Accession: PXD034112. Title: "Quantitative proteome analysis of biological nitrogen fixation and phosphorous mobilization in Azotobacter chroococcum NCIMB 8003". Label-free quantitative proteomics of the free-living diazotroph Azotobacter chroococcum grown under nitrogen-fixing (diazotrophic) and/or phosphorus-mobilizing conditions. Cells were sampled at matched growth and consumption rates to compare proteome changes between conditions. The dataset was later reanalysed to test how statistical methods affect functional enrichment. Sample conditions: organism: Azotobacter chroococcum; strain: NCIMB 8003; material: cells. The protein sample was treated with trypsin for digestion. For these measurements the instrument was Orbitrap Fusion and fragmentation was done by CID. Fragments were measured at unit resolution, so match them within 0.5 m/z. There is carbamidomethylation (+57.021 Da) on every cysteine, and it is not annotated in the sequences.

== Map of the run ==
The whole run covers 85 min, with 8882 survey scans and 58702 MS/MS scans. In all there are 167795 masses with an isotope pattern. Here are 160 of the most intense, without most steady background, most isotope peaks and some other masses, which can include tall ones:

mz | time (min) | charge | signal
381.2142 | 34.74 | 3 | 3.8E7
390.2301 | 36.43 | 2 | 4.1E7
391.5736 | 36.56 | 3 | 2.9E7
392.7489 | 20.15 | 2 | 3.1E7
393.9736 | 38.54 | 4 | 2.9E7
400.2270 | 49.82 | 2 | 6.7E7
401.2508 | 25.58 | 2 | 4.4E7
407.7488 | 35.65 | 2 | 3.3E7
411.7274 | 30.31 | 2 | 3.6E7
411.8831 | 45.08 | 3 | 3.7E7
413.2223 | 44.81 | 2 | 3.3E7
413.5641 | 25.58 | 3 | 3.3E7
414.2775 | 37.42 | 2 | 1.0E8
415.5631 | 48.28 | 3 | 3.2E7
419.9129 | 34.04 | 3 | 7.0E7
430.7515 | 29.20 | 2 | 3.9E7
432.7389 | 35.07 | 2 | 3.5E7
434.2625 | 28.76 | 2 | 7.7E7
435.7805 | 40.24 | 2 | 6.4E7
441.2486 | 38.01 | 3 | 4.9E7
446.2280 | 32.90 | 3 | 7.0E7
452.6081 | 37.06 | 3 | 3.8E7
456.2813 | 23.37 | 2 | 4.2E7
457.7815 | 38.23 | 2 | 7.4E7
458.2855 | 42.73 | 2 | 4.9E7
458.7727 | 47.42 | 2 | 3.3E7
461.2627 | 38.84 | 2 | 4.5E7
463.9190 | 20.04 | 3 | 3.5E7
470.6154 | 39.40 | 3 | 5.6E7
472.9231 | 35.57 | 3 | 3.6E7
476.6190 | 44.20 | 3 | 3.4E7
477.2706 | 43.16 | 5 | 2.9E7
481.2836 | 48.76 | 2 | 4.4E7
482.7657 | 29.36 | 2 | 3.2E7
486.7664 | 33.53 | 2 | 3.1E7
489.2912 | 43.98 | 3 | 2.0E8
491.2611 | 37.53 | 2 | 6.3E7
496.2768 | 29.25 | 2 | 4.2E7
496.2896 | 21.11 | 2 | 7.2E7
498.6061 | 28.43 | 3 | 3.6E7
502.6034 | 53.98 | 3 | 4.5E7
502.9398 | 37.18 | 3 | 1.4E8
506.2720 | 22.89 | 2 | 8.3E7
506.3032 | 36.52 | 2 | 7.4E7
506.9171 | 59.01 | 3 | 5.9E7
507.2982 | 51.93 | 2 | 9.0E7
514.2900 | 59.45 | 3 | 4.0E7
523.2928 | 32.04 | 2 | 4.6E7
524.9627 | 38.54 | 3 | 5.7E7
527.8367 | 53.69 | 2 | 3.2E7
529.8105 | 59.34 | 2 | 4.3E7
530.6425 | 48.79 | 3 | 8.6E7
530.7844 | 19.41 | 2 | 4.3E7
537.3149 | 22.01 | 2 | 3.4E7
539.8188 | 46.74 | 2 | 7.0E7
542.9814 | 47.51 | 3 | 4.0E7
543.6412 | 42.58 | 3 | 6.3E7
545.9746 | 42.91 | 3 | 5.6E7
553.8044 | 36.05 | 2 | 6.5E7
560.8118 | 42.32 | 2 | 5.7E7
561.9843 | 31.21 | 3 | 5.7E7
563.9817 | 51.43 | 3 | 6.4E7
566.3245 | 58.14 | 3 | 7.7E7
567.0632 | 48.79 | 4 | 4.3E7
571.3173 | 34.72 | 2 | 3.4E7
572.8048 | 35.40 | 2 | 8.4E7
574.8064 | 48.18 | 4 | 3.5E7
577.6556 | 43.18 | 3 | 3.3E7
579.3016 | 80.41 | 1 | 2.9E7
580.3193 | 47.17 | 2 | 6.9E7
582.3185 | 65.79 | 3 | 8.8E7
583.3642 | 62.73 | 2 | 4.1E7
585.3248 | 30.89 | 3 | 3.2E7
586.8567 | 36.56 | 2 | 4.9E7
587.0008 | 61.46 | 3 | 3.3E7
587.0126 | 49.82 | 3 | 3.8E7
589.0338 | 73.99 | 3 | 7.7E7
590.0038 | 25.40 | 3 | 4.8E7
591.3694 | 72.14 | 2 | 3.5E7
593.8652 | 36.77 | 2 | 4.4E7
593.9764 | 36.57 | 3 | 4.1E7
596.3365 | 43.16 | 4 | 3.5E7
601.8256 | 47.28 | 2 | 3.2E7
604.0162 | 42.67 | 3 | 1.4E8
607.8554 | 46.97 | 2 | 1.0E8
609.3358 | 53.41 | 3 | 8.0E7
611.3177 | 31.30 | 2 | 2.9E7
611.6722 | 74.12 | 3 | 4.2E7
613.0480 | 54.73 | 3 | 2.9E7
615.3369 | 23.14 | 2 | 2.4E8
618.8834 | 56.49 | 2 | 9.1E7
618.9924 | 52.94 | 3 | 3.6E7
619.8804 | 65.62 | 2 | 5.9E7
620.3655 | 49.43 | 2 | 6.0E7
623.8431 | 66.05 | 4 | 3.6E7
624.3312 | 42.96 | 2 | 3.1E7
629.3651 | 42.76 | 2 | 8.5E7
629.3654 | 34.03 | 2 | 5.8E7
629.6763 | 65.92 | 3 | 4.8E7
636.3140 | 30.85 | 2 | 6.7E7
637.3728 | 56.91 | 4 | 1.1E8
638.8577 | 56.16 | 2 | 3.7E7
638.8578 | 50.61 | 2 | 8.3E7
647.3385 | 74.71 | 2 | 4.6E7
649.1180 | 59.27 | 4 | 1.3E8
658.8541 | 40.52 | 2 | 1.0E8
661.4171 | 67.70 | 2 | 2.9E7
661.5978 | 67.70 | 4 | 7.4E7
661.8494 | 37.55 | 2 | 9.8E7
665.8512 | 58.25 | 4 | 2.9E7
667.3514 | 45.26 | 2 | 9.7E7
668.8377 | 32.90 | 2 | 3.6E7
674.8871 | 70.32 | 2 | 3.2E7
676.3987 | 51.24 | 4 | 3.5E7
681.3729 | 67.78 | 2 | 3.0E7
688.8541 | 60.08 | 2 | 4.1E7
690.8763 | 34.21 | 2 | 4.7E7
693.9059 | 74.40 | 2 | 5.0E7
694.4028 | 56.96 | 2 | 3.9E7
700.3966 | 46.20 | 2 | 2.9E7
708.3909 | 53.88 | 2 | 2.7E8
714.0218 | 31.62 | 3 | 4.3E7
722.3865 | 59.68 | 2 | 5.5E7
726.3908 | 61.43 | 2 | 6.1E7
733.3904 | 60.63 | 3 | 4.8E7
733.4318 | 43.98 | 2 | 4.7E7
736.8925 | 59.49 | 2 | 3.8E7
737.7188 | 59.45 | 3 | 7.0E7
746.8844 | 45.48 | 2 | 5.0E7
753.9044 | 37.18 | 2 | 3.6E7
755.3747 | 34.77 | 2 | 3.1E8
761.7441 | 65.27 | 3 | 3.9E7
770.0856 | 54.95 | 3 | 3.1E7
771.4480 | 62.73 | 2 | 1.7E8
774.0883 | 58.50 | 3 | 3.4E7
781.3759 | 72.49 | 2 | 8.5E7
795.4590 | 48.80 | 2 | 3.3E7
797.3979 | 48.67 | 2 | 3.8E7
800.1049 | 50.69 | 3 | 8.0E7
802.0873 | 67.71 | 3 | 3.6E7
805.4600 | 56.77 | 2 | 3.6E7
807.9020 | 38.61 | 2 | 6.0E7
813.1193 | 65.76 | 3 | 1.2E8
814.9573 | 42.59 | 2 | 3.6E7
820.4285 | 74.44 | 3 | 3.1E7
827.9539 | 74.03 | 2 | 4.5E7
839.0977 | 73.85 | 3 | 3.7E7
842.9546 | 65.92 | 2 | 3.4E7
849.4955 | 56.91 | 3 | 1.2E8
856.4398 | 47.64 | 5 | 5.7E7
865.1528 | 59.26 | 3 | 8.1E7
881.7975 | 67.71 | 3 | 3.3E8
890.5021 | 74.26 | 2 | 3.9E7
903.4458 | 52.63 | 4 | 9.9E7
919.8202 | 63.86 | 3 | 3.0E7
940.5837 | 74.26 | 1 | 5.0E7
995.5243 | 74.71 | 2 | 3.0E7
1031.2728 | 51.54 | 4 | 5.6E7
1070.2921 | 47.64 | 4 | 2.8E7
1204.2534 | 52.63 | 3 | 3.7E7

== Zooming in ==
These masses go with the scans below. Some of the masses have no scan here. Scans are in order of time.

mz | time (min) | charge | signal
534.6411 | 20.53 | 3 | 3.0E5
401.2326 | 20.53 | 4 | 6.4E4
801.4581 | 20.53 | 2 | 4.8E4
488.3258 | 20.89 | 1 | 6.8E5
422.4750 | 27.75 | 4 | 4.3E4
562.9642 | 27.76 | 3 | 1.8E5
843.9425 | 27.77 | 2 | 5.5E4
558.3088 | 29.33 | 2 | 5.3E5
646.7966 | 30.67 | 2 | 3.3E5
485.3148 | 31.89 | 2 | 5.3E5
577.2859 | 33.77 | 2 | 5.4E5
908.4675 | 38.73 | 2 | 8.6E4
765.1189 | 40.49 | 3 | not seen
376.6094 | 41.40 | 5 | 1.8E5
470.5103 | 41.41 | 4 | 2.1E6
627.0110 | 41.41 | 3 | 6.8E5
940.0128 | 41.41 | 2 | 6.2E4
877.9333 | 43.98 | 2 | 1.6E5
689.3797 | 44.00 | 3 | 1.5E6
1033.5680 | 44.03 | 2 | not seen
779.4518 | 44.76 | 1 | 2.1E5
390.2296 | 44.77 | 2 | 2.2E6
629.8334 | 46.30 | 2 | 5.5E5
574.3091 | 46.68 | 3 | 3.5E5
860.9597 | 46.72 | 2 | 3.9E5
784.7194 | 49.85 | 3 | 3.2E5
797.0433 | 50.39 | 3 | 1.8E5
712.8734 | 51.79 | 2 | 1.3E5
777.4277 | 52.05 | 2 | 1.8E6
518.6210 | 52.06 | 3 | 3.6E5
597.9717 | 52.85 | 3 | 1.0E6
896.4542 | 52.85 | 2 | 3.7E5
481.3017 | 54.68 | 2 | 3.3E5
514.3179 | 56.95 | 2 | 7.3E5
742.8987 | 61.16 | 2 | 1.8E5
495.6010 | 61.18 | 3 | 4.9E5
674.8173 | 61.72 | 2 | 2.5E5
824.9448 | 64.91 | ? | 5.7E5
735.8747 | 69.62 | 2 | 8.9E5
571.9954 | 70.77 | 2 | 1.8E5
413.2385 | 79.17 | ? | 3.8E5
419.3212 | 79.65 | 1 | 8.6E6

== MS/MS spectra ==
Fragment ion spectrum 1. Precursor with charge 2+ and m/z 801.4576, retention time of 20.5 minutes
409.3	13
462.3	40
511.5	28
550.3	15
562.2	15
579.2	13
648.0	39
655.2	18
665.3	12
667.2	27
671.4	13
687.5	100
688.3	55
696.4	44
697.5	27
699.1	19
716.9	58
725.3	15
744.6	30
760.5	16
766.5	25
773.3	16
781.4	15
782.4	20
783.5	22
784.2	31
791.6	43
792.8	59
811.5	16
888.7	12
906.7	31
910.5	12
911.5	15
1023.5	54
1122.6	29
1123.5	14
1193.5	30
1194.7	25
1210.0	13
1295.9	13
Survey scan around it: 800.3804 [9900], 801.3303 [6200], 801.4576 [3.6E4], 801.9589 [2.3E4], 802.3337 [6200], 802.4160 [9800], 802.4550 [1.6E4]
Putative peptide: AVHTAVLVDKQHQR
Match confidence: 99%
Next best: nothing close
Marked peaks: y5 (696.4) | y6 (811.5) | y7 (910.5) | y8 (1023.5) | y9 (1122.6) | y10 (1193.5) | y11++ (648.0) | y12++ (716.9) | b4 (409.3) | b6 (579.2) | b8 (791.6) | b9 (906.7) | y4-H2O (550.3) | b5-H2O (462.3) | y9++ or b6-NH3 (562.2) | p-H2O++ (792.8) | y9 M+1 (1123.5) | y10 M+1 (1194.7)

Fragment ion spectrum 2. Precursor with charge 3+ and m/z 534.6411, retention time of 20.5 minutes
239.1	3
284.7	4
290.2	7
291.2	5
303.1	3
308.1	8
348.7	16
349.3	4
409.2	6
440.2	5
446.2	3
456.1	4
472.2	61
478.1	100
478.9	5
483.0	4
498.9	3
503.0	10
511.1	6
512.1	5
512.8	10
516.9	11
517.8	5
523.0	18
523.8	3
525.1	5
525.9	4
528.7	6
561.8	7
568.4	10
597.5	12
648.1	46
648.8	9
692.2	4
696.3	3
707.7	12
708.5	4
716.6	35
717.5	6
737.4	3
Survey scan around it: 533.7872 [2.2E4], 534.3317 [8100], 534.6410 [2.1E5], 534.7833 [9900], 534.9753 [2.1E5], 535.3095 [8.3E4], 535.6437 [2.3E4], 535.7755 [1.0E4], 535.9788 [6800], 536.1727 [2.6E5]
The same neutral mass as scan 1, in a different charge state and at about the same time. Recurring here: scan 1's b4, y5, y11++ and y12++.
Putative peptide: AVHTAVLVDKQHQR
Match confidence: 99%
Next best: nothing close
Marked peaks: y2 (303.1) | y3 (440.2) | y4 (568.4) | y5 (696.3) | y5++ (348.7) | y9++ (561.8) | y10++ (597.5) | y11++ (648.1) | y12++ (716.6) | y12+++ (478.1) | b3 (308.1) | b4 (409.2)

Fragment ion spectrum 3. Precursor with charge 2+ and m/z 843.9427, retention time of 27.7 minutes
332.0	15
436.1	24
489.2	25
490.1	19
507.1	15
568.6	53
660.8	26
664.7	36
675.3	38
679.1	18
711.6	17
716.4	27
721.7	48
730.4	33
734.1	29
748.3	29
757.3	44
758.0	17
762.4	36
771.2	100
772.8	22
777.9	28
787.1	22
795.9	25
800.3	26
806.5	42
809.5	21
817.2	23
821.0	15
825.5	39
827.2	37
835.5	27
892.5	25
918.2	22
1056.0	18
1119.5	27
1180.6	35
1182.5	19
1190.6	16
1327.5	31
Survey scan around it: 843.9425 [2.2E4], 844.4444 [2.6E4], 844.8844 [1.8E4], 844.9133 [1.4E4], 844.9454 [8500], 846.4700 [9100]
Putative peptide: GYGTGAGEAKNIAHNVK
Match confidence: 98%
Next best: nothing close
Marked peaks: y5 (568.6) | y11 (1180.6) | y15++ (734.1) | b5 (436.1) | b6 (507.1) | b10 (892.5) | b12 (1119.5) | b13 (1190.6) | b14 (1327.5) | b6-H2O (489.2) | b8-H2O (675.3)

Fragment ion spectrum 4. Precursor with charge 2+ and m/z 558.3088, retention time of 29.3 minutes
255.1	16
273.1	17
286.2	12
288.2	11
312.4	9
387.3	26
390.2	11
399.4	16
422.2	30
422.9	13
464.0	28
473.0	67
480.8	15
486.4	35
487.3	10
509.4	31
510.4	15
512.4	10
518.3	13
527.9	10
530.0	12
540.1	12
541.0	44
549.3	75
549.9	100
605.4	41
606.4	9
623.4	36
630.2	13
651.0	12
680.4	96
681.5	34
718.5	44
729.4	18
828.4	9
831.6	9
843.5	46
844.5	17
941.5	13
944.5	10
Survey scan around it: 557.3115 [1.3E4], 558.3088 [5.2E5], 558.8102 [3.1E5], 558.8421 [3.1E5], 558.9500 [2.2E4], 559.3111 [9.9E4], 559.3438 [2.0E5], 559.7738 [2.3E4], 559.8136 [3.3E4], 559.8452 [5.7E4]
Putative peptide: GNTYGHVVLR
Match confidence: 99%
Next best: nothing close
Marked peaks: y2 (288.2) | y3 (387.3) | y4 (486.4) | y5 (623.4) | y5++ (312.4) | y6 (680.4) | y7 (843.5) | y7++ (422.2) | y8 (944.5) | y8++ (473.0) | y9++ (530.0) | b3 (273.1) | b6 (630.2) | b7 (729.4) | b8 (828.4) | b9 (941.5) | b3-H2O (255.1) | p-H2O++ (549.3) | y4 M+1 (487.3) | y6 M+1 (681.5) | y7 M+1 (844.5)

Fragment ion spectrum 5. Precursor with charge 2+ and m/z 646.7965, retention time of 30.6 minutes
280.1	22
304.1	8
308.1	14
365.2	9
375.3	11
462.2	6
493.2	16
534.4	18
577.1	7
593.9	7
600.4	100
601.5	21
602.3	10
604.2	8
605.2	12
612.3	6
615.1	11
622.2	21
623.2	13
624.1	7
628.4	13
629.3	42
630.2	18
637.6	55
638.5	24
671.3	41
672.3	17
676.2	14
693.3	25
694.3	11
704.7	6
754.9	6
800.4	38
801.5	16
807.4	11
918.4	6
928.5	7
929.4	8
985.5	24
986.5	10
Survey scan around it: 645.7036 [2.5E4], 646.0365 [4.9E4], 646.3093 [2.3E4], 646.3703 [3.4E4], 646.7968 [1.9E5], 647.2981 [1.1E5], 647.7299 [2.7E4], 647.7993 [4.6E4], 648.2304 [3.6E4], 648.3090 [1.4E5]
Putative peptide: CFGQEAPQAER
Match confidence: 99%
Next best: nothing close
Marked peaks: y2 (304.1) | y3 (375.3) | y5 (600.4) | y6 (671.3) | y7 (800.4) | y8 (928.5) | y9 (985.5) | b2 (308.1) | b3 (365.2) | b4 (493.2) | b5 (622.2) | b6 (693.3) | b8 (918.4) | b5-H2O (604.2) | b5-NH3 (605.2) | b6-NH3 (676.2) | a2 (280.1) | p-H2O++ (637.6) | y5 M+1 (601.5) | y6 M+1 (672.3) | b6 M+1 (694.3) | y7 M+1 (801.5) | y9 M+1 (986.5)

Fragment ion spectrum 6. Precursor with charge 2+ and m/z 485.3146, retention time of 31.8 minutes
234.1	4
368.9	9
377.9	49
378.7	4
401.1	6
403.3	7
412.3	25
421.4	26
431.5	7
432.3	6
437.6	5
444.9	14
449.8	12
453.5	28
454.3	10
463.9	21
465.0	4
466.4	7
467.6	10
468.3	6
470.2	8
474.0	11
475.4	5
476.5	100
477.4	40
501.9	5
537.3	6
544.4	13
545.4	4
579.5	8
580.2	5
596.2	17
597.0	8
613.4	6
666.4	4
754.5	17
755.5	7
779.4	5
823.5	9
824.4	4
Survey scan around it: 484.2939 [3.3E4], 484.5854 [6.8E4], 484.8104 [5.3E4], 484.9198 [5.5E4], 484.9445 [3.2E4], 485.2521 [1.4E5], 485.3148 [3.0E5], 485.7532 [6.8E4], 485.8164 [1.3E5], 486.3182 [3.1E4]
Putative peptide: AGSPLGLKVK
Match confidence: 99%
Next best: nothing close
Marked peaks: y5 (544.4) | y7 (754.5) | y7++ (377.9) | y8++ (421.4) | y9++ (449.8) | b7 (596.2) | b9 (823.5) | y4-NH3 (470.2) | b9++ or y8-H2O++ (412.3) | p-H2O++ (476.5) | y5 M+1 (545.4) | b7 M+1 (597.0) | y7 M+1 (755.5) | b9 M+1 (824.4)

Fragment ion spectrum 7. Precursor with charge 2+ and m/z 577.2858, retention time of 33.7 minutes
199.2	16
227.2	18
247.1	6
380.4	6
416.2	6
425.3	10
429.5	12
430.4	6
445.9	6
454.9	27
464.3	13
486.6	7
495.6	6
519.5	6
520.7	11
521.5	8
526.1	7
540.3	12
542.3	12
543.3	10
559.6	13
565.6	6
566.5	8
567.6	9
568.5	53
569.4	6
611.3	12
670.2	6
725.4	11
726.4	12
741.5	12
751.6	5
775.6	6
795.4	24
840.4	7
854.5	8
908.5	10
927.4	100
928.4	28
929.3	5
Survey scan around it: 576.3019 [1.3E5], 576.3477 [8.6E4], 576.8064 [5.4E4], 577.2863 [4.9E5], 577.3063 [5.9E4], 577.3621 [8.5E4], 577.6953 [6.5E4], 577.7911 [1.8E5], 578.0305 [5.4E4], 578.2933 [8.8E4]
Putative peptide: LISNDADSYR
Match confidence: 99%
Next best: nothing close
Marked peaks: y3 (425.3) | y4 (540.3) | y5 (611.3) | y6 (726.4) | y7 (840.4) | y8 (927.4) | y8++ (464.3) | b2 (227.2) | a2 (199.2) | p-H2O++ (568.5) | y8 M+1 (928.4)

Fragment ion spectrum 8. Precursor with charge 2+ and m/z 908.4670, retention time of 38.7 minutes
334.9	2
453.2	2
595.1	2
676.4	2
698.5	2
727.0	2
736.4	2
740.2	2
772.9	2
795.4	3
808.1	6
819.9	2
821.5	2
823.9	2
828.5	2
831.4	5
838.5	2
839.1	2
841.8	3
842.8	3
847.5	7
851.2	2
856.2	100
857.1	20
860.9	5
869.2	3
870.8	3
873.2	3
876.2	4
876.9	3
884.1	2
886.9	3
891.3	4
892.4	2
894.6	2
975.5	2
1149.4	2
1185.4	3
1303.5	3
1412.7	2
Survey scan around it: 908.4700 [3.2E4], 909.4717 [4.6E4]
Putative peptide: unknown

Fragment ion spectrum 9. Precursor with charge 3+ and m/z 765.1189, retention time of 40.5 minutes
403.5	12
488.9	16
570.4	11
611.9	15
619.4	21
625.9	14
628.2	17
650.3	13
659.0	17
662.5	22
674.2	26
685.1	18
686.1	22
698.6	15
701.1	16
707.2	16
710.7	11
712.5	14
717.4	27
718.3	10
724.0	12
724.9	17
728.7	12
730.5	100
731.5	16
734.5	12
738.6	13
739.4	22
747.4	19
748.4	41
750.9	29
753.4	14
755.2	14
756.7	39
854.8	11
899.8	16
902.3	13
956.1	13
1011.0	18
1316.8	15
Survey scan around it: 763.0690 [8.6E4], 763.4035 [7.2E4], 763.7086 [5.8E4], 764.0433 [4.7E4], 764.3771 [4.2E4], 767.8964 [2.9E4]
Putative peptide: AALQLAQGGHKTAVVTKVFPTR
Match confidence: 60%
Next best: nothing close
Marked peaks: y5 (619.4) | y6 (747.4) | b8 (753.4) | b21+++ (707.2) | y6-NH3 (730.5) | y12++ or b14++ (674.2) | y6-NH3 M+1 (731.5)

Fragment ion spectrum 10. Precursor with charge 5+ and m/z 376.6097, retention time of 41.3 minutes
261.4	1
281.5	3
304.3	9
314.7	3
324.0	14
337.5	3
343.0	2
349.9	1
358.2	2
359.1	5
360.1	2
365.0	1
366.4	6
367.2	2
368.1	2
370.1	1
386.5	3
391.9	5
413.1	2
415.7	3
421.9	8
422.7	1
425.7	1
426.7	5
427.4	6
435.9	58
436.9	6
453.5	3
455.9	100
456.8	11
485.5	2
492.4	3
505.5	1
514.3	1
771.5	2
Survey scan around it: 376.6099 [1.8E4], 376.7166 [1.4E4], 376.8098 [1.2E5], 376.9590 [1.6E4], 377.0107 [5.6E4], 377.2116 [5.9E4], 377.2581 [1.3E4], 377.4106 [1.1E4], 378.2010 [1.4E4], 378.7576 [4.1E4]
Putative peptide: LTRVEGDVVGAYLHGHR
Match confidence: 90%
Next best: nothing close
Marked peaks: y6++ (391.9) | y8++ (455.9) | y8+++ (304.3) | b7 (771.5) | b8++ (435.9)

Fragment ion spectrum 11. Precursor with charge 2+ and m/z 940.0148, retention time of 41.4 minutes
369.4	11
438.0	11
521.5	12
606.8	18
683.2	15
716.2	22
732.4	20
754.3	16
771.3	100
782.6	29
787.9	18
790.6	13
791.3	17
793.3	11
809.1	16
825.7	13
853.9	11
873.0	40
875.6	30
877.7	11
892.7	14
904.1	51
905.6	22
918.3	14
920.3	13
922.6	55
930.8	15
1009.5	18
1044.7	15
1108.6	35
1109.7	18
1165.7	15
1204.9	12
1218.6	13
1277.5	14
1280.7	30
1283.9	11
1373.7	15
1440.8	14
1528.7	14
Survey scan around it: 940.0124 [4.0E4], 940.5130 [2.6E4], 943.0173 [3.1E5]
Putative peptide: LTRVEGDVVGAYLHGHR
Match confidence: 90%
Next best: nothing close
Marked peaks: y3 (369.4) | y6 (782.6) | y10 (1108.6) | y12 (1280.7) | b7 (771.3) | b13 (1373.7) | b7-NH3 (754.3) | y9 or b10-NH3 (1009.5) | p-H2O++ (930.8) | y10 M+1 (1109.7)

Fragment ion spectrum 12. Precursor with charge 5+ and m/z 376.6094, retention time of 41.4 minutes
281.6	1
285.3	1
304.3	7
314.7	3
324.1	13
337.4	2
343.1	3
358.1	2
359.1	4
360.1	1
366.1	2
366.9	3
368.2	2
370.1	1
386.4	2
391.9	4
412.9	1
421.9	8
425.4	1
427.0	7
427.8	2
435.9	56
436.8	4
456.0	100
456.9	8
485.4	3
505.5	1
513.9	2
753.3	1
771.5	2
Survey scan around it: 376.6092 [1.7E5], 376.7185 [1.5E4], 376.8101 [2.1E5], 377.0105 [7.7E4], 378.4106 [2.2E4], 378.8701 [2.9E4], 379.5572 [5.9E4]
Same precursor as scan 10 and at about the same time. Recurring here: that scan's b7, b8++, y6++, y8++ and y8+++.
Putative peptide: LTRVEGDVVGAYLHGHR
Match confidence: 90%
Next best: nothing close
Marked peaks: y6++ (391.9) | y8++ (456.0) | y8+++ (304.3) | b7 (771.5) | b7++ (386.4) | b8++ (435.9) | b9++ (485.4) | b10++ (513.9) | y12-H2O+++ or y12-NH3+++ (421.9)

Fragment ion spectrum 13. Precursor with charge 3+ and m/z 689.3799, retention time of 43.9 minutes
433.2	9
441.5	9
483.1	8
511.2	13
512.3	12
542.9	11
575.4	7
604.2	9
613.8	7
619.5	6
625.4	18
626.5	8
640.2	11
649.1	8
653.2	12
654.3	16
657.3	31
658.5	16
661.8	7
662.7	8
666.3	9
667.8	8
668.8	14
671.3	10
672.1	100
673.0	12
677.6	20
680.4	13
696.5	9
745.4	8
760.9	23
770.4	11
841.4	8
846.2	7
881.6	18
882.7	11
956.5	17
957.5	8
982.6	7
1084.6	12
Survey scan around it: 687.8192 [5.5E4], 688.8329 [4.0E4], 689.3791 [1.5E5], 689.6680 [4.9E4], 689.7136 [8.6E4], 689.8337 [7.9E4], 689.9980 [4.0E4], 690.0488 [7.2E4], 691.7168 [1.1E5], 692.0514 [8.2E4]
Putative peptide: RLIEIANATGADAISHGATGK
Match confidence: 99%
Next best: nothing close
Marked peaks: y5 (433.2) | y7 (657.3) | y8 (770.4) | y9 (841.4) | y10 (956.5) | y12 (1084.6) | y12++ (542.9) | b5 (625.4) | b8++ (441.5) | b9 (982.6) | b12++ (613.8) | b13++ (649.1) | b17++ (846.2) | b10-H2O++ (511.2) | b6 or b14-H2O++ (696.5) | b18++ or b8 (881.6) | b5 M+1 (626.5) | y7 M+1 (658.5) | y10 M+1 (957.5)

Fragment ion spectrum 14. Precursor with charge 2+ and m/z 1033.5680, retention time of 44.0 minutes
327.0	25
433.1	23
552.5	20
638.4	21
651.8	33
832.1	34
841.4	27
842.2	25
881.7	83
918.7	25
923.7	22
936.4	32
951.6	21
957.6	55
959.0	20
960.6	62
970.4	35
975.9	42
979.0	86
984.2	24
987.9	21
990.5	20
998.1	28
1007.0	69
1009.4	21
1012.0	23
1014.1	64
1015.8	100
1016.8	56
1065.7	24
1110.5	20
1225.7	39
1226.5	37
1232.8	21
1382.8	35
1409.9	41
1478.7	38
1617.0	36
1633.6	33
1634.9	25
Putative peptide: RLIEIANATGADAISHGATGK
Match confidence: 90%
Next best: nothing close
Marked peaks: y5 (433.1) | y9 (841.4) | b11 (1110.5) | b12 (1225.7) | b14 (1409.9) | b20++ (960.6) | y11-H2O (1009.4) | b15-H2O (1478.7) | b20-H2O++ (951.6) | b8 or b18++ (881.7)

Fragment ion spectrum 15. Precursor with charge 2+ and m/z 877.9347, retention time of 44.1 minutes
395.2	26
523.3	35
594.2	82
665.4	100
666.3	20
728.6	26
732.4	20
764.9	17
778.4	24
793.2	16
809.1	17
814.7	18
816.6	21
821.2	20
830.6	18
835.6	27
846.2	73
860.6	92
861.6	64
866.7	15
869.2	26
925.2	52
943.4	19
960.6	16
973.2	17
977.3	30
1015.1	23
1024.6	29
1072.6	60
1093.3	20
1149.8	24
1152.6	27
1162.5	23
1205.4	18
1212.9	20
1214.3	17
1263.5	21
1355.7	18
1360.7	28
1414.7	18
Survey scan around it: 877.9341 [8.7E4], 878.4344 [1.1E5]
Putative peptide: AVAVDM[Oxidation]ESGTIAAQGYR
Match confidence: 99%
Next best: nothing close
Marked peaks: y3 (395.2) | y4 (523.3) | y5 (594.2) | y6 (665.4) | y7 (778.4) | y11 (1152.6) | y13 (1414.7) | y15++ (793.2) | b7 (732.4) | b14 (1360.7) | b11-H2O (1072.6) | p-H2O++ (869.2) | y6 M+1 (666.3)

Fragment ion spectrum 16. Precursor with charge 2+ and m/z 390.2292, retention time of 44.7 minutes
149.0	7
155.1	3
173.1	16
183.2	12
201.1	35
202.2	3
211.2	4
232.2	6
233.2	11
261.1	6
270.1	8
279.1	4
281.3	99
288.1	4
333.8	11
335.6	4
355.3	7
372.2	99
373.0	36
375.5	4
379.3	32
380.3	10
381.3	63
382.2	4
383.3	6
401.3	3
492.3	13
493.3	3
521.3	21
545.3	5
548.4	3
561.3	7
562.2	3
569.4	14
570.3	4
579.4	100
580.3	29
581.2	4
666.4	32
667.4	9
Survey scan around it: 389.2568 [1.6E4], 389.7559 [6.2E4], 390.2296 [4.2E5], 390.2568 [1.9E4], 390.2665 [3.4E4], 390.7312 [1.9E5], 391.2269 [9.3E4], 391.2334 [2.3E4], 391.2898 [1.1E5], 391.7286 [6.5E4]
Putative peptide: ISSLFGR
Match confidence: 99%
Next best: nothing close
Marked peaks: y2 (232.2) | y3 (379.3) | y4 (492.3) | y5 (579.4) | y6 (666.4) | y6++ (333.8) | b2 (201.1) | b3 (288.1) | b4 (401.3) | b5 (548.4) | y5-H2O (561.3) | b2-H2O (183.2) | b3-H2O (270.1) | b4-H2O (383.3) | a2 (173.1) | p-H2O++ (381.3) | y3 M+1 (380.3) | y4 M+1 (493.3) | y5 M+1 (580.3) | y6 M+1 (667.4)

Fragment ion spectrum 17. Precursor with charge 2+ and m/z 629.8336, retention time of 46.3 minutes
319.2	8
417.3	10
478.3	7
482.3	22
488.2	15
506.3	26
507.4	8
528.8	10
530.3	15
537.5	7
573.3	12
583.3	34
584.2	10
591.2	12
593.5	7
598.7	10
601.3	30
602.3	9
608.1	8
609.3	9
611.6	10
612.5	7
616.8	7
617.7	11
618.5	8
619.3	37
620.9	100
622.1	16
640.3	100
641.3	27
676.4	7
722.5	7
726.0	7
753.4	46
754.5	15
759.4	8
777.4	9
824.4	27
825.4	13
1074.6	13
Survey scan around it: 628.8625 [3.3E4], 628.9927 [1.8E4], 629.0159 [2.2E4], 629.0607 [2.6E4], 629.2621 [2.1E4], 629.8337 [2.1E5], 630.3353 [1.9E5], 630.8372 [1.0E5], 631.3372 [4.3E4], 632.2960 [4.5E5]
Putative peptide: LASYALGTYSGR
Match confidence: 99%
Next best: nothing close
Marked peaks: y3 (319.2) | y4 (482.3) | y5 (583.3) | y6 (640.3) | y7 (753.4) | y8 (824.4) | y10 (1074.6) | y11++ (573.3) | b5 (506.3) | b6 (619.3) | b7 (676.4) | b8 (777.4) | y10-H2O++ (528.8) | b4-H2O (417.3) | b5-H2O (488.2) | b6-H2O (601.3) | b8-H2O (759.4) | a5 (478.3) | p-H2O++ (620.9) | b5 M+1 (507.4) | y5 M+1 (584.2) | b6-H2O M+1 (602.3) | y6 M+1 (641.3) | y7 M+1 (754.5) | y8 M+1 (825.4)

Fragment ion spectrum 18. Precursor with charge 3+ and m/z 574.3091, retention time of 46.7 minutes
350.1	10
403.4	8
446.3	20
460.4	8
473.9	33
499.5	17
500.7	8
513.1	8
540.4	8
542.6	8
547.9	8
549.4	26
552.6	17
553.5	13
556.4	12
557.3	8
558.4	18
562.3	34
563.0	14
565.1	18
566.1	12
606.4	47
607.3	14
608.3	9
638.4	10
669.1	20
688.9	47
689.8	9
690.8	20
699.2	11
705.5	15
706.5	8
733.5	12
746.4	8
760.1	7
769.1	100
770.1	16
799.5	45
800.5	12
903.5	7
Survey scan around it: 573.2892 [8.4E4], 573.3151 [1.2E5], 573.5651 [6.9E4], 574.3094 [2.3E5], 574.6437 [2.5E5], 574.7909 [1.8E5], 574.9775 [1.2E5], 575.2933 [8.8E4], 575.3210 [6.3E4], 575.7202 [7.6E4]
Putative peptide: AIAESIKDSTVCSLAR
Match confidence: 90%
Next best: nothing close
Marked peaks: y4 (446.3) | y5 (606.4) | y6 (705.5) | y12++ (669.1) | y13++ (733.5) | y14++ (769.1) | y14+++ (513.1) | b11++ (558.4) | b12++ (638.4) | y14-H2O++ (760.1) | b11-H2O++ (549.4) | y5 M+1 (607.3) | y6 M+1 (706.5)

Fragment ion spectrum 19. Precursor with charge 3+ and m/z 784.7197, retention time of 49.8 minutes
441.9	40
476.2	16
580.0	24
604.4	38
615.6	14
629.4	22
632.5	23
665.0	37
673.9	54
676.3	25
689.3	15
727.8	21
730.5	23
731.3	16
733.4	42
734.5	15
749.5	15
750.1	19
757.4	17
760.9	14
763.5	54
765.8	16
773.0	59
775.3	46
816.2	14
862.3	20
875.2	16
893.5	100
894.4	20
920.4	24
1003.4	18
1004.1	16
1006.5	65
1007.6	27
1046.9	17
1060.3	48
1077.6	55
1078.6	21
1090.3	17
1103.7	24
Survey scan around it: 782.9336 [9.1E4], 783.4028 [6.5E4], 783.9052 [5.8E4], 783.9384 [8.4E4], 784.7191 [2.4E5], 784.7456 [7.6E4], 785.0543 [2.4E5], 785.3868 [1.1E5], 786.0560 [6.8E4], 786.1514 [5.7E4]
Putative peptide: GGNGKPNYDSVSVAICEQELSK
Match confidence: 90%
Next best: nothing close
Marked peaks: y4 (476.2) | y5 (604.4) | y6 (733.4) | y7 (893.5) | y8 (1006.5) | y9 (1077.6) | y11++ (632.5) | y21+++ (765.8) | b14++ (673.9) | b15++ (730.5) | b17++ (875.2) | b19++ (1003.4) | b20++ (1060.3) | b21++ (1103.7) | b13-H2O++ (629.4) | b14-H2O++ (665.0) | y6 M+1 (734.5) | y7 M+1 (894.4) | y8 M+1 (1007.6) | y9 M+1 (1078.6)

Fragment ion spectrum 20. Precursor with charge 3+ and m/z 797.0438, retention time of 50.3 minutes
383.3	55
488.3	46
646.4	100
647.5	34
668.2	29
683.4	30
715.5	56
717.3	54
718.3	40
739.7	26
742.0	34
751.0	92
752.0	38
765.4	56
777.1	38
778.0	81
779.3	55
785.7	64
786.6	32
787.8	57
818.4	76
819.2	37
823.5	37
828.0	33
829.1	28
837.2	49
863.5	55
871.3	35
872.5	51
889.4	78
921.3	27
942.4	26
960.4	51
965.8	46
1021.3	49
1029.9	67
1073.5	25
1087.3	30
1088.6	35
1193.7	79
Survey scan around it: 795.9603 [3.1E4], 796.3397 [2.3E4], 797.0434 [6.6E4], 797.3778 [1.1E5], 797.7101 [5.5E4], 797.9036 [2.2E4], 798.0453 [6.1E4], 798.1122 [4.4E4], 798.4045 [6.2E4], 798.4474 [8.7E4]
Putative peptide: NTTHPADAQSFMQAATANAENAK
Match confidence: 90%
Next best: nothing close
Marked peaks: y6 (646.4) | y7 (717.3) | y8 (818.4) | y9 (889.4) | y10 (960.4) | y11 (1088.6) | y21++ (1087.3) | b13++ (715.5) | b14++ (751.0) | b16++ (837.2) | b17++ (872.5) | b20++ (1029.9) | y10-H2O (942.4) | y6 M+1 (647.5) | y8 M+1 (819.2)

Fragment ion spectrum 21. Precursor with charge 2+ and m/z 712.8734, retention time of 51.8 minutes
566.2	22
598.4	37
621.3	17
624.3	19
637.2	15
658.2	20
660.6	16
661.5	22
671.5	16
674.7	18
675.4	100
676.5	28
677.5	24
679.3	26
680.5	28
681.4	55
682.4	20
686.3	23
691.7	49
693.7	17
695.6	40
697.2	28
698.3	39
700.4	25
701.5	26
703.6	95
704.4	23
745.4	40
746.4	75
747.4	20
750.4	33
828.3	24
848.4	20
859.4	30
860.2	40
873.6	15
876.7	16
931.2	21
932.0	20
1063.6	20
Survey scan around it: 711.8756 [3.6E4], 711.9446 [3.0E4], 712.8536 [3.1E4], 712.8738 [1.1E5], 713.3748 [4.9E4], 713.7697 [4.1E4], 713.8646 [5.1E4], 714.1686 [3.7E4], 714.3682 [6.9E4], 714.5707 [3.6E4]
Putative peptide: M[Oxidation]LTGFLAPTSGSAR
Match confidence: 90%
Next best: nothing close
Marked peaks: y7 (675.4) | y8 (746.4) | y9 (859.4) | y11 (1063.6) | b5 (566.2) | b6 (679.3) | b7 (750.4) | p-H2O++ (703.6) | y7 M+1 (676.5) | y8 M+1 (747.4)

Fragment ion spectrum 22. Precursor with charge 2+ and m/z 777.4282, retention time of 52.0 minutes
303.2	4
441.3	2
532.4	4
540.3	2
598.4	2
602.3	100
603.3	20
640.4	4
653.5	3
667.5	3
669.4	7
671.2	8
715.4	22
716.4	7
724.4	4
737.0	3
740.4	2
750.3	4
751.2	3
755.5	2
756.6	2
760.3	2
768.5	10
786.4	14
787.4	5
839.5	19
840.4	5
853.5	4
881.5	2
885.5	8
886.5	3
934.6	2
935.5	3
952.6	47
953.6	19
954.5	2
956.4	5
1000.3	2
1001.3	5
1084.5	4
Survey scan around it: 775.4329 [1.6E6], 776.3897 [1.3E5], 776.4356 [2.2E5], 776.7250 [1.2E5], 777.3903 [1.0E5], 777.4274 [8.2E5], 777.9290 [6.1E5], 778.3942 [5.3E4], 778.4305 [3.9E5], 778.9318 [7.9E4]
Putative peptide: VLDAAQAVAIPSDQR
Match confidence: 99%
Next best: nothing close
Marked peaks: y2 (303.2) | y5 (602.3) | y6 (715.4) | y7 (786.4) | y8 (885.5) | y9 (956.4) | y10 (1084.5) | b6 (598.4) | b7 (669.4) | b9 (839.5) | b10 (952.6) | b10-H2O (934.6) | b10-NH3 (935.5) | a8 (740.4) | y5 M+1 (603.3) | y6 M+1 (716.4) | y7 M+1 (787.4) | b9 M+1 (840.4) | y8 M+1 (886.5) | b10 M+1 (953.6)

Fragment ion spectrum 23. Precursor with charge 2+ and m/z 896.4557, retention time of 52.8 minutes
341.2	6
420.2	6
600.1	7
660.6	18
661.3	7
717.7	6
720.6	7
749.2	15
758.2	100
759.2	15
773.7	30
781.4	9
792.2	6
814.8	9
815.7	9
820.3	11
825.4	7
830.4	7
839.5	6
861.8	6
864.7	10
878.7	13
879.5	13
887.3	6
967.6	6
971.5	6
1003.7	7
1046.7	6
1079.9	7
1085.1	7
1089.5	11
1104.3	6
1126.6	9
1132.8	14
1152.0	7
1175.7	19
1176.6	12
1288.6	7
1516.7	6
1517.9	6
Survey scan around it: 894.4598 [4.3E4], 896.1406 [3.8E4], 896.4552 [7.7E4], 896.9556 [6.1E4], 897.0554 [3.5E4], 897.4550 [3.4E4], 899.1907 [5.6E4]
Putative peptide: YNPEISAEDLRDIEK
Match confidence: 99%
Next best: nothing close
Marked peaks: y5 (660.6) | y6 (773.7) | y10 (1175.7) | y13++ (758.2) | b10 (1132.8) | b13 (1516.7) | y13-H2O++ (749.2) | y10 M+1 (1176.6) | b13 M+1 (1517.9)

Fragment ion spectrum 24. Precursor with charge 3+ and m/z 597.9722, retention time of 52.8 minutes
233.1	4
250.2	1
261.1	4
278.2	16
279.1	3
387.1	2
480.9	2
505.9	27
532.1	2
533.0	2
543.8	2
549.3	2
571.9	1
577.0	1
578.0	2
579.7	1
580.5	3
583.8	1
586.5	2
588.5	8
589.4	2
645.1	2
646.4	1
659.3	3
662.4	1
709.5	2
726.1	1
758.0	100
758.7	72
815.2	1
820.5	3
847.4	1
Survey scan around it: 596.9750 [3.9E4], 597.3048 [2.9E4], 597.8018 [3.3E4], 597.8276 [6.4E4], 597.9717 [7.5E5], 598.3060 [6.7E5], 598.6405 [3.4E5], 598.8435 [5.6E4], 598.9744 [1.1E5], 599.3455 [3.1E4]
Putative peptide: YNPEISAEDLRDIEK
Match confidence: 99%
Next best: nothing close
Marked peaks: y10++ (588.5) | y12++ (709.5) | y13++ (758.0) | y13+++ (505.9) | b2 (278.2) | b2-NH3 (261.1)

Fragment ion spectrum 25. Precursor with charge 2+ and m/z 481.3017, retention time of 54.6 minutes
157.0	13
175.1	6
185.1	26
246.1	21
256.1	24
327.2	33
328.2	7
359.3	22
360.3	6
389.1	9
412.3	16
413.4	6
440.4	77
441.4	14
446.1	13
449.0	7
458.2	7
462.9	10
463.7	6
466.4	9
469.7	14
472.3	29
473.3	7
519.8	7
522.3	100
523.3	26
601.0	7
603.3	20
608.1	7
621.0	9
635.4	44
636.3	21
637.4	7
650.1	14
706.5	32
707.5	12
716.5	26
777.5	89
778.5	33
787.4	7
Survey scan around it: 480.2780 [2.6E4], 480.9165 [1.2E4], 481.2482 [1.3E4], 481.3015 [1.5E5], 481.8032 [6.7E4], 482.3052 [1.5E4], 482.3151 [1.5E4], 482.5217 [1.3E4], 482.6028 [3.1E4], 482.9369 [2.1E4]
Putative peptide: ALAALYLAR
Match confidence: 99%
Next best: nothing close
Marked peaks: y1 (175.1) | y2 (246.1) | y3 (359.3) | y4 (522.3) | y5 (635.4) | y6 (706.5) | y7 (777.5) | y8++ (446.1) | b2 (185.1) | b3 (256.1) | b4 (327.2) | b5 (440.4) | b6 (603.3) | b7 (716.5) | b8 (787.4) | y1-H2O or a2 (157.0) | p-H2O++ (472.3) | y3 M+1 (360.3) | b5 M+1 (441.4) | y4 M+1 (523.3) | y5 M+1 (636.3) | y6 M+1 (707.5) | y7 M+1 (778.5)

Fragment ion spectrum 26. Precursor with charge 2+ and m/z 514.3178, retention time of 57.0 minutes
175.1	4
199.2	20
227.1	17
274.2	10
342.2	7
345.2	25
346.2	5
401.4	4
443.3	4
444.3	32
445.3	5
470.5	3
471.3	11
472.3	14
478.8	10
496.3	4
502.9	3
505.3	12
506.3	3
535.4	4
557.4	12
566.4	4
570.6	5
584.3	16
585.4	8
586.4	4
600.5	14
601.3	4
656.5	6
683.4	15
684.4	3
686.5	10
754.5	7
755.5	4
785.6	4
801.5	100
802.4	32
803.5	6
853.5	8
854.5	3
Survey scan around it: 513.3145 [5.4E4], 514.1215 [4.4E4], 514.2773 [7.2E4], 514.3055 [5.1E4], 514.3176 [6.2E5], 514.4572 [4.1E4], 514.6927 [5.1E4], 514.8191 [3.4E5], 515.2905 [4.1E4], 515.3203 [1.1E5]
Putative peptide: LIDELVAVR
Match confidence: 99%
Next best: nothing close
Marked peaks: y1 (175.1) | y2 (274.2) | y3 (345.2) | y4 (444.3) | y5 (557.4) | y6 (686.5) | y7 (801.5) | y7++ (401.4) | b2 (227.1) | b3 (342.2) | b4 (471.3) | b5 (584.3) | b6 (683.4) | b7 (754.5) | b8 (853.5) | b5-H2O (566.4) | a2 (199.2) | a4 (443.3) | p-H2O++ (505.3) | y4 M+1 (445.3) | b6 M+1 (684.4) | b7 M+1 (755.5) | y7 M+1 (802.4) | b8 M+1 (854.5)

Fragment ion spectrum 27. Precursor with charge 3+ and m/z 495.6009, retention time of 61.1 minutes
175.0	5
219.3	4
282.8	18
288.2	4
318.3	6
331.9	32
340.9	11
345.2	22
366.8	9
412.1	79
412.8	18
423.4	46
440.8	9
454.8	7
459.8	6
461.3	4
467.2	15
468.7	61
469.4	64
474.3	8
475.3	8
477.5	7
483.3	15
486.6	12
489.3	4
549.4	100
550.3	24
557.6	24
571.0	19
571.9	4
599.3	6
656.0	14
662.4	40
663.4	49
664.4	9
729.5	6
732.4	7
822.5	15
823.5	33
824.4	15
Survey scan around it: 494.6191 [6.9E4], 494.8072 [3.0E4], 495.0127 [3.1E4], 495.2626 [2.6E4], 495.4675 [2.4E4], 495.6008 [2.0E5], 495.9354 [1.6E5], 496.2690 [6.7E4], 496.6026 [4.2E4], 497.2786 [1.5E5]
Putative peptide: HTDLPVCIGFGIR
Match confidence: 99%
Next best: nothing close
Marked peaks: y1 (175.0) | y2 (288.2) | y3 (345.2) | y5 (549.4) | y6 (662.4) | y6++ (331.9) | y7 (822.5) | y8++ (461.3) | b4 (467.2) | b5++ (282.8) | b6 (663.4) | b7 (823.5) | b8++ (468.7) | b10++ (571.0) | b11++ (599.3) | b12++ (656.0) | y4-H2O (474.3) | b8-H2O++ (459.8) | b7++ or y7++ (412.1) | y5 M+1 (550.3) | b6 M+1 (664.4) | b7 M+1 (824.4)

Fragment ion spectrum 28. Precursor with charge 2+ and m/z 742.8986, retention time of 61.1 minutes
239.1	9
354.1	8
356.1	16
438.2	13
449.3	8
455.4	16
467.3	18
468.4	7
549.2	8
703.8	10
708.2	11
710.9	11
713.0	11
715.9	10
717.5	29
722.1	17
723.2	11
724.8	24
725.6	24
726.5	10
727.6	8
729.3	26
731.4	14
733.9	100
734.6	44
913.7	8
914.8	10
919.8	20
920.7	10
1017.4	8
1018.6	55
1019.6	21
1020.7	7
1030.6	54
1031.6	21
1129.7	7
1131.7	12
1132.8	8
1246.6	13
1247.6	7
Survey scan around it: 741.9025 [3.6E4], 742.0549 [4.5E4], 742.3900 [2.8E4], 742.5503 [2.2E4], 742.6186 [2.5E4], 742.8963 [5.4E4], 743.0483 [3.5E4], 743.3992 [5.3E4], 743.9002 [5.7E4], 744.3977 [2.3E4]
Putative peptide: HTDLPVCIGFGIR
Match confidence: 90%
Next best: nothing close
Marked peaks: y5 (549.2) | y9 (1018.6) | y10 (1131.7) | y11 (1246.6) | b2 (239.1) | b3 (354.1) | b4 (467.3) | b4-H2O (449.3) | p-H2O++ (733.9) | b4 M+1 (468.4) | y9 M+1 (1019.6) | y10 M+1 (1132.8) | y11 M+1 (1247.6)

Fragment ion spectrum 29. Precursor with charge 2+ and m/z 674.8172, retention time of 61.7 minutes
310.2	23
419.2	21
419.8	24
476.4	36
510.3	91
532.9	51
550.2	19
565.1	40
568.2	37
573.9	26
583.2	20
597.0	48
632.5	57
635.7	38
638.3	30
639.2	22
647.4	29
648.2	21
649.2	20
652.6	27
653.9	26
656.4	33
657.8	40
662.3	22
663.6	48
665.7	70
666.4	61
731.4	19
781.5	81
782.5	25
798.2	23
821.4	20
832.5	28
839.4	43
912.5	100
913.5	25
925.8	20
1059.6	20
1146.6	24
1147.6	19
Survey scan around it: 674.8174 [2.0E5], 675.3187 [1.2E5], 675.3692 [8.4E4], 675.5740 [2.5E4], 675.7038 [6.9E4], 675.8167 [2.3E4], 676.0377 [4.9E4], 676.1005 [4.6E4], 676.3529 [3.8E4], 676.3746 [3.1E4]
Putative peptide: SDSFMDGVSIYK
Match confidence: 99%
Next best: nothing close
Marked peaks: y2 (310.2) | y4 (510.3) | y6 (666.4) | y7 (781.5) | y8 (912.5) | y9 (1059.6) | y10 (1146.6) | y10++ (573.9) | b5 (568.2) | b8 (839.4) | b4-H2O (419.2) | b5-H2O (550.2) | b8-H2O (821.4) | p-H2O++ (665.7) | y7 M+1 (782.5) | y8 M+1 (913.5) | y10 M+1 (1147.6)

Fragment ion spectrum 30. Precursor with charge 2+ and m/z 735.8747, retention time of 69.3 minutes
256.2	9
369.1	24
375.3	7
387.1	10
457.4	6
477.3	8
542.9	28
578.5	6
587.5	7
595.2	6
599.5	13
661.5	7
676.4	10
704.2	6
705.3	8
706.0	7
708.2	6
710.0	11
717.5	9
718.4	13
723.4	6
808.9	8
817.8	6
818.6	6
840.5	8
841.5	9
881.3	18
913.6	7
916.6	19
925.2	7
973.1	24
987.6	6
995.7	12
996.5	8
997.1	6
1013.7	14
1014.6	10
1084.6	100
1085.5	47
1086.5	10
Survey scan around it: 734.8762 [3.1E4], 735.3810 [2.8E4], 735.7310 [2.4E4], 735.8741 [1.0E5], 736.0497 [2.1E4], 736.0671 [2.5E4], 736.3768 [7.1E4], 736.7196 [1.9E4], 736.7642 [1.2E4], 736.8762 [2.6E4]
Putative peptide: DASIPFSYLGGTSR
Match confidence: 99%
Next best: nothing close
Marked peaks: y5 (477.3) | y8 (840.5) | y9 (987.6) | y10 (1084.6) | y10++ (542.9) | y11++ (599.5) | b4 (387.1) | b7 (718.4) | b8 (881.3) | b3-H2O (256.2) | b4-H2O (369.1) | y10 M+1 (1085.5)

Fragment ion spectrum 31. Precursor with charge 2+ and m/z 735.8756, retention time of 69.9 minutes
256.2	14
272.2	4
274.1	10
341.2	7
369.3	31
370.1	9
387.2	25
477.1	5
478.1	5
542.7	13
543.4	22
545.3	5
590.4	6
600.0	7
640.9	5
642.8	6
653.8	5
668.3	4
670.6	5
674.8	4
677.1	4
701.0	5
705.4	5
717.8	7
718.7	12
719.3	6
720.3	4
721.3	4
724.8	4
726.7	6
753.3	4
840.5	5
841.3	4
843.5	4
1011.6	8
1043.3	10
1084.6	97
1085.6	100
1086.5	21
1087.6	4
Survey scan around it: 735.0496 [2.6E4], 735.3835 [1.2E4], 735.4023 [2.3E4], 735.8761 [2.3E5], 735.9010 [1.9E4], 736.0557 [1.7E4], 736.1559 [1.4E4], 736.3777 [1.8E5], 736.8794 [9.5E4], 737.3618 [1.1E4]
The same precursor as scan 30. Shared peaks include that scan's b4, y8, y10 and y10++.
Putative peptide: DASIPFSYLGGTSR
Match confidence: 99%
Next best: nothing close
Marked peaks: y6 (590.4) | y7 (753.3) | y8 (840.5) | y10 (1084.6) | y10++ (542.7) | y12++ (642.8) | b3 (274.1) | b4 (387.2) | b3-H2O (256.2) | b4-H2O (369.3) | b4-H2O M+1 (370.1)

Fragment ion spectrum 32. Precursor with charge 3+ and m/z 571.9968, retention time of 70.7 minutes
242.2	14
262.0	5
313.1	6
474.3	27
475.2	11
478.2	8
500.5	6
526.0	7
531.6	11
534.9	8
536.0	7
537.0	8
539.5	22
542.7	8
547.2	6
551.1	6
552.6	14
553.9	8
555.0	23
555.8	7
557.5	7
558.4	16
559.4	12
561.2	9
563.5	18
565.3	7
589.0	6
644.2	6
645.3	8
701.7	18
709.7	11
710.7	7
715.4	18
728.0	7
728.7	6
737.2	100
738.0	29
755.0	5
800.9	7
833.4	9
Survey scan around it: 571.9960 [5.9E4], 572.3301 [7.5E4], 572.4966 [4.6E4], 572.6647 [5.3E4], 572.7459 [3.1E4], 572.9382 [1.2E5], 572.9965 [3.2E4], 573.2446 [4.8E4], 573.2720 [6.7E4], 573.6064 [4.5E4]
Putative peptide: IQALIDTLREAVESR
Match confidence: 90%
Next best: nothing close
Marked peaks: y2 (262.0) | y5 (561.2) | y11++ (645.3) | y12++ (701.7) | y13++ (737.2) | y14++ (800.9) | b2 (242.2) | b3 (313.1) | b5 (539.5)

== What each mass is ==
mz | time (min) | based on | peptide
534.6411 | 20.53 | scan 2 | AVHTAVLVDKQHQR
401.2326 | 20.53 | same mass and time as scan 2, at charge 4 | AVHTAVLVDKQHQR
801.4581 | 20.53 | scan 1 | AVHTAVLVDKQHQR
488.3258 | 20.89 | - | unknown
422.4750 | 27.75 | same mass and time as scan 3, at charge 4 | GYGTGAGEAKNIAHNVK
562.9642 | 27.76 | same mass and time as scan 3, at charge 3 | GYGTGAGEAKNIAHNVK
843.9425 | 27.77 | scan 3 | GYGTGAGEAKNIAHNVK
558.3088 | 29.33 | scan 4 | GNTYGHVVLR
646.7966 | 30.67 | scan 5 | CFGQEAPQAER
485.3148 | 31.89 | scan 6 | AGSPLGLKVK
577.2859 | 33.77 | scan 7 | LISNDADSYR
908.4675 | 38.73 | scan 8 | unknown
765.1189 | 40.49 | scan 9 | AALQLAQGGHKTAVVTKVFPTR (uncertain)
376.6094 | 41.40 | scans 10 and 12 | LTRVEGDVVGAYLHGHR
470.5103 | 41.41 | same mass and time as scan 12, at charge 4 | LTRVEGDVVGAYLHGHR
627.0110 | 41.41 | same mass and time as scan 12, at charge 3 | LTRVEGDVVGAYLHGHR
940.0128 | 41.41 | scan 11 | LTRVEGDVVGAYLHGHR
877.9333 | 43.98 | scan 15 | AVAVDM[Oxidation]ESGTIAAQGYR
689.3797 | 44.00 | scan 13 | RLIEIANATGADAISHGATGK
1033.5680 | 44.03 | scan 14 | RLIEIANATGADAISHGATGK
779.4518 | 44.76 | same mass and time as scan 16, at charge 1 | ISSLFGR
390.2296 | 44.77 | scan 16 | ISSLFGR
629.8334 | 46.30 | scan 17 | LASYALGTYSGR
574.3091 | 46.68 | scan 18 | AIAESIKDSTVCSLAR
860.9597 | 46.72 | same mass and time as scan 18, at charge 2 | AIAESIKDSTVCSLAR
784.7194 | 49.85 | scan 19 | GGNGKPNYDSVSVAICEQELSK
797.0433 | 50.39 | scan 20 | NTTHPADAQSFMQAATANAENAK
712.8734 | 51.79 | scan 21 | M[Oxidation]LTGFLAPTSGSAR
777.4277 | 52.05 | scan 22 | VLDAAQAVAIPSDQR
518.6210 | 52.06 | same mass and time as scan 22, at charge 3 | VLDAAQAVAIPSDQR
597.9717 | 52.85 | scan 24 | YNPEISAEDLRDIEK
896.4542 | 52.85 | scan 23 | YNPEISAEDLRDIEK
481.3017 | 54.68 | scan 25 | ALAALYLAR
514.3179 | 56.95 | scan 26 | LIDELVAVR
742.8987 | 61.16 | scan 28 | HTDLPVCIGFGIR
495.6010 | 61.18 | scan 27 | HTDLPVCIGFGIR
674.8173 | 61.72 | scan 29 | SDSFMDGVSIYK
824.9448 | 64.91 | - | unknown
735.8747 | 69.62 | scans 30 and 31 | DASIPFSYLGGTSR
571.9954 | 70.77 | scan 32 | IQALIDTLREAVESR
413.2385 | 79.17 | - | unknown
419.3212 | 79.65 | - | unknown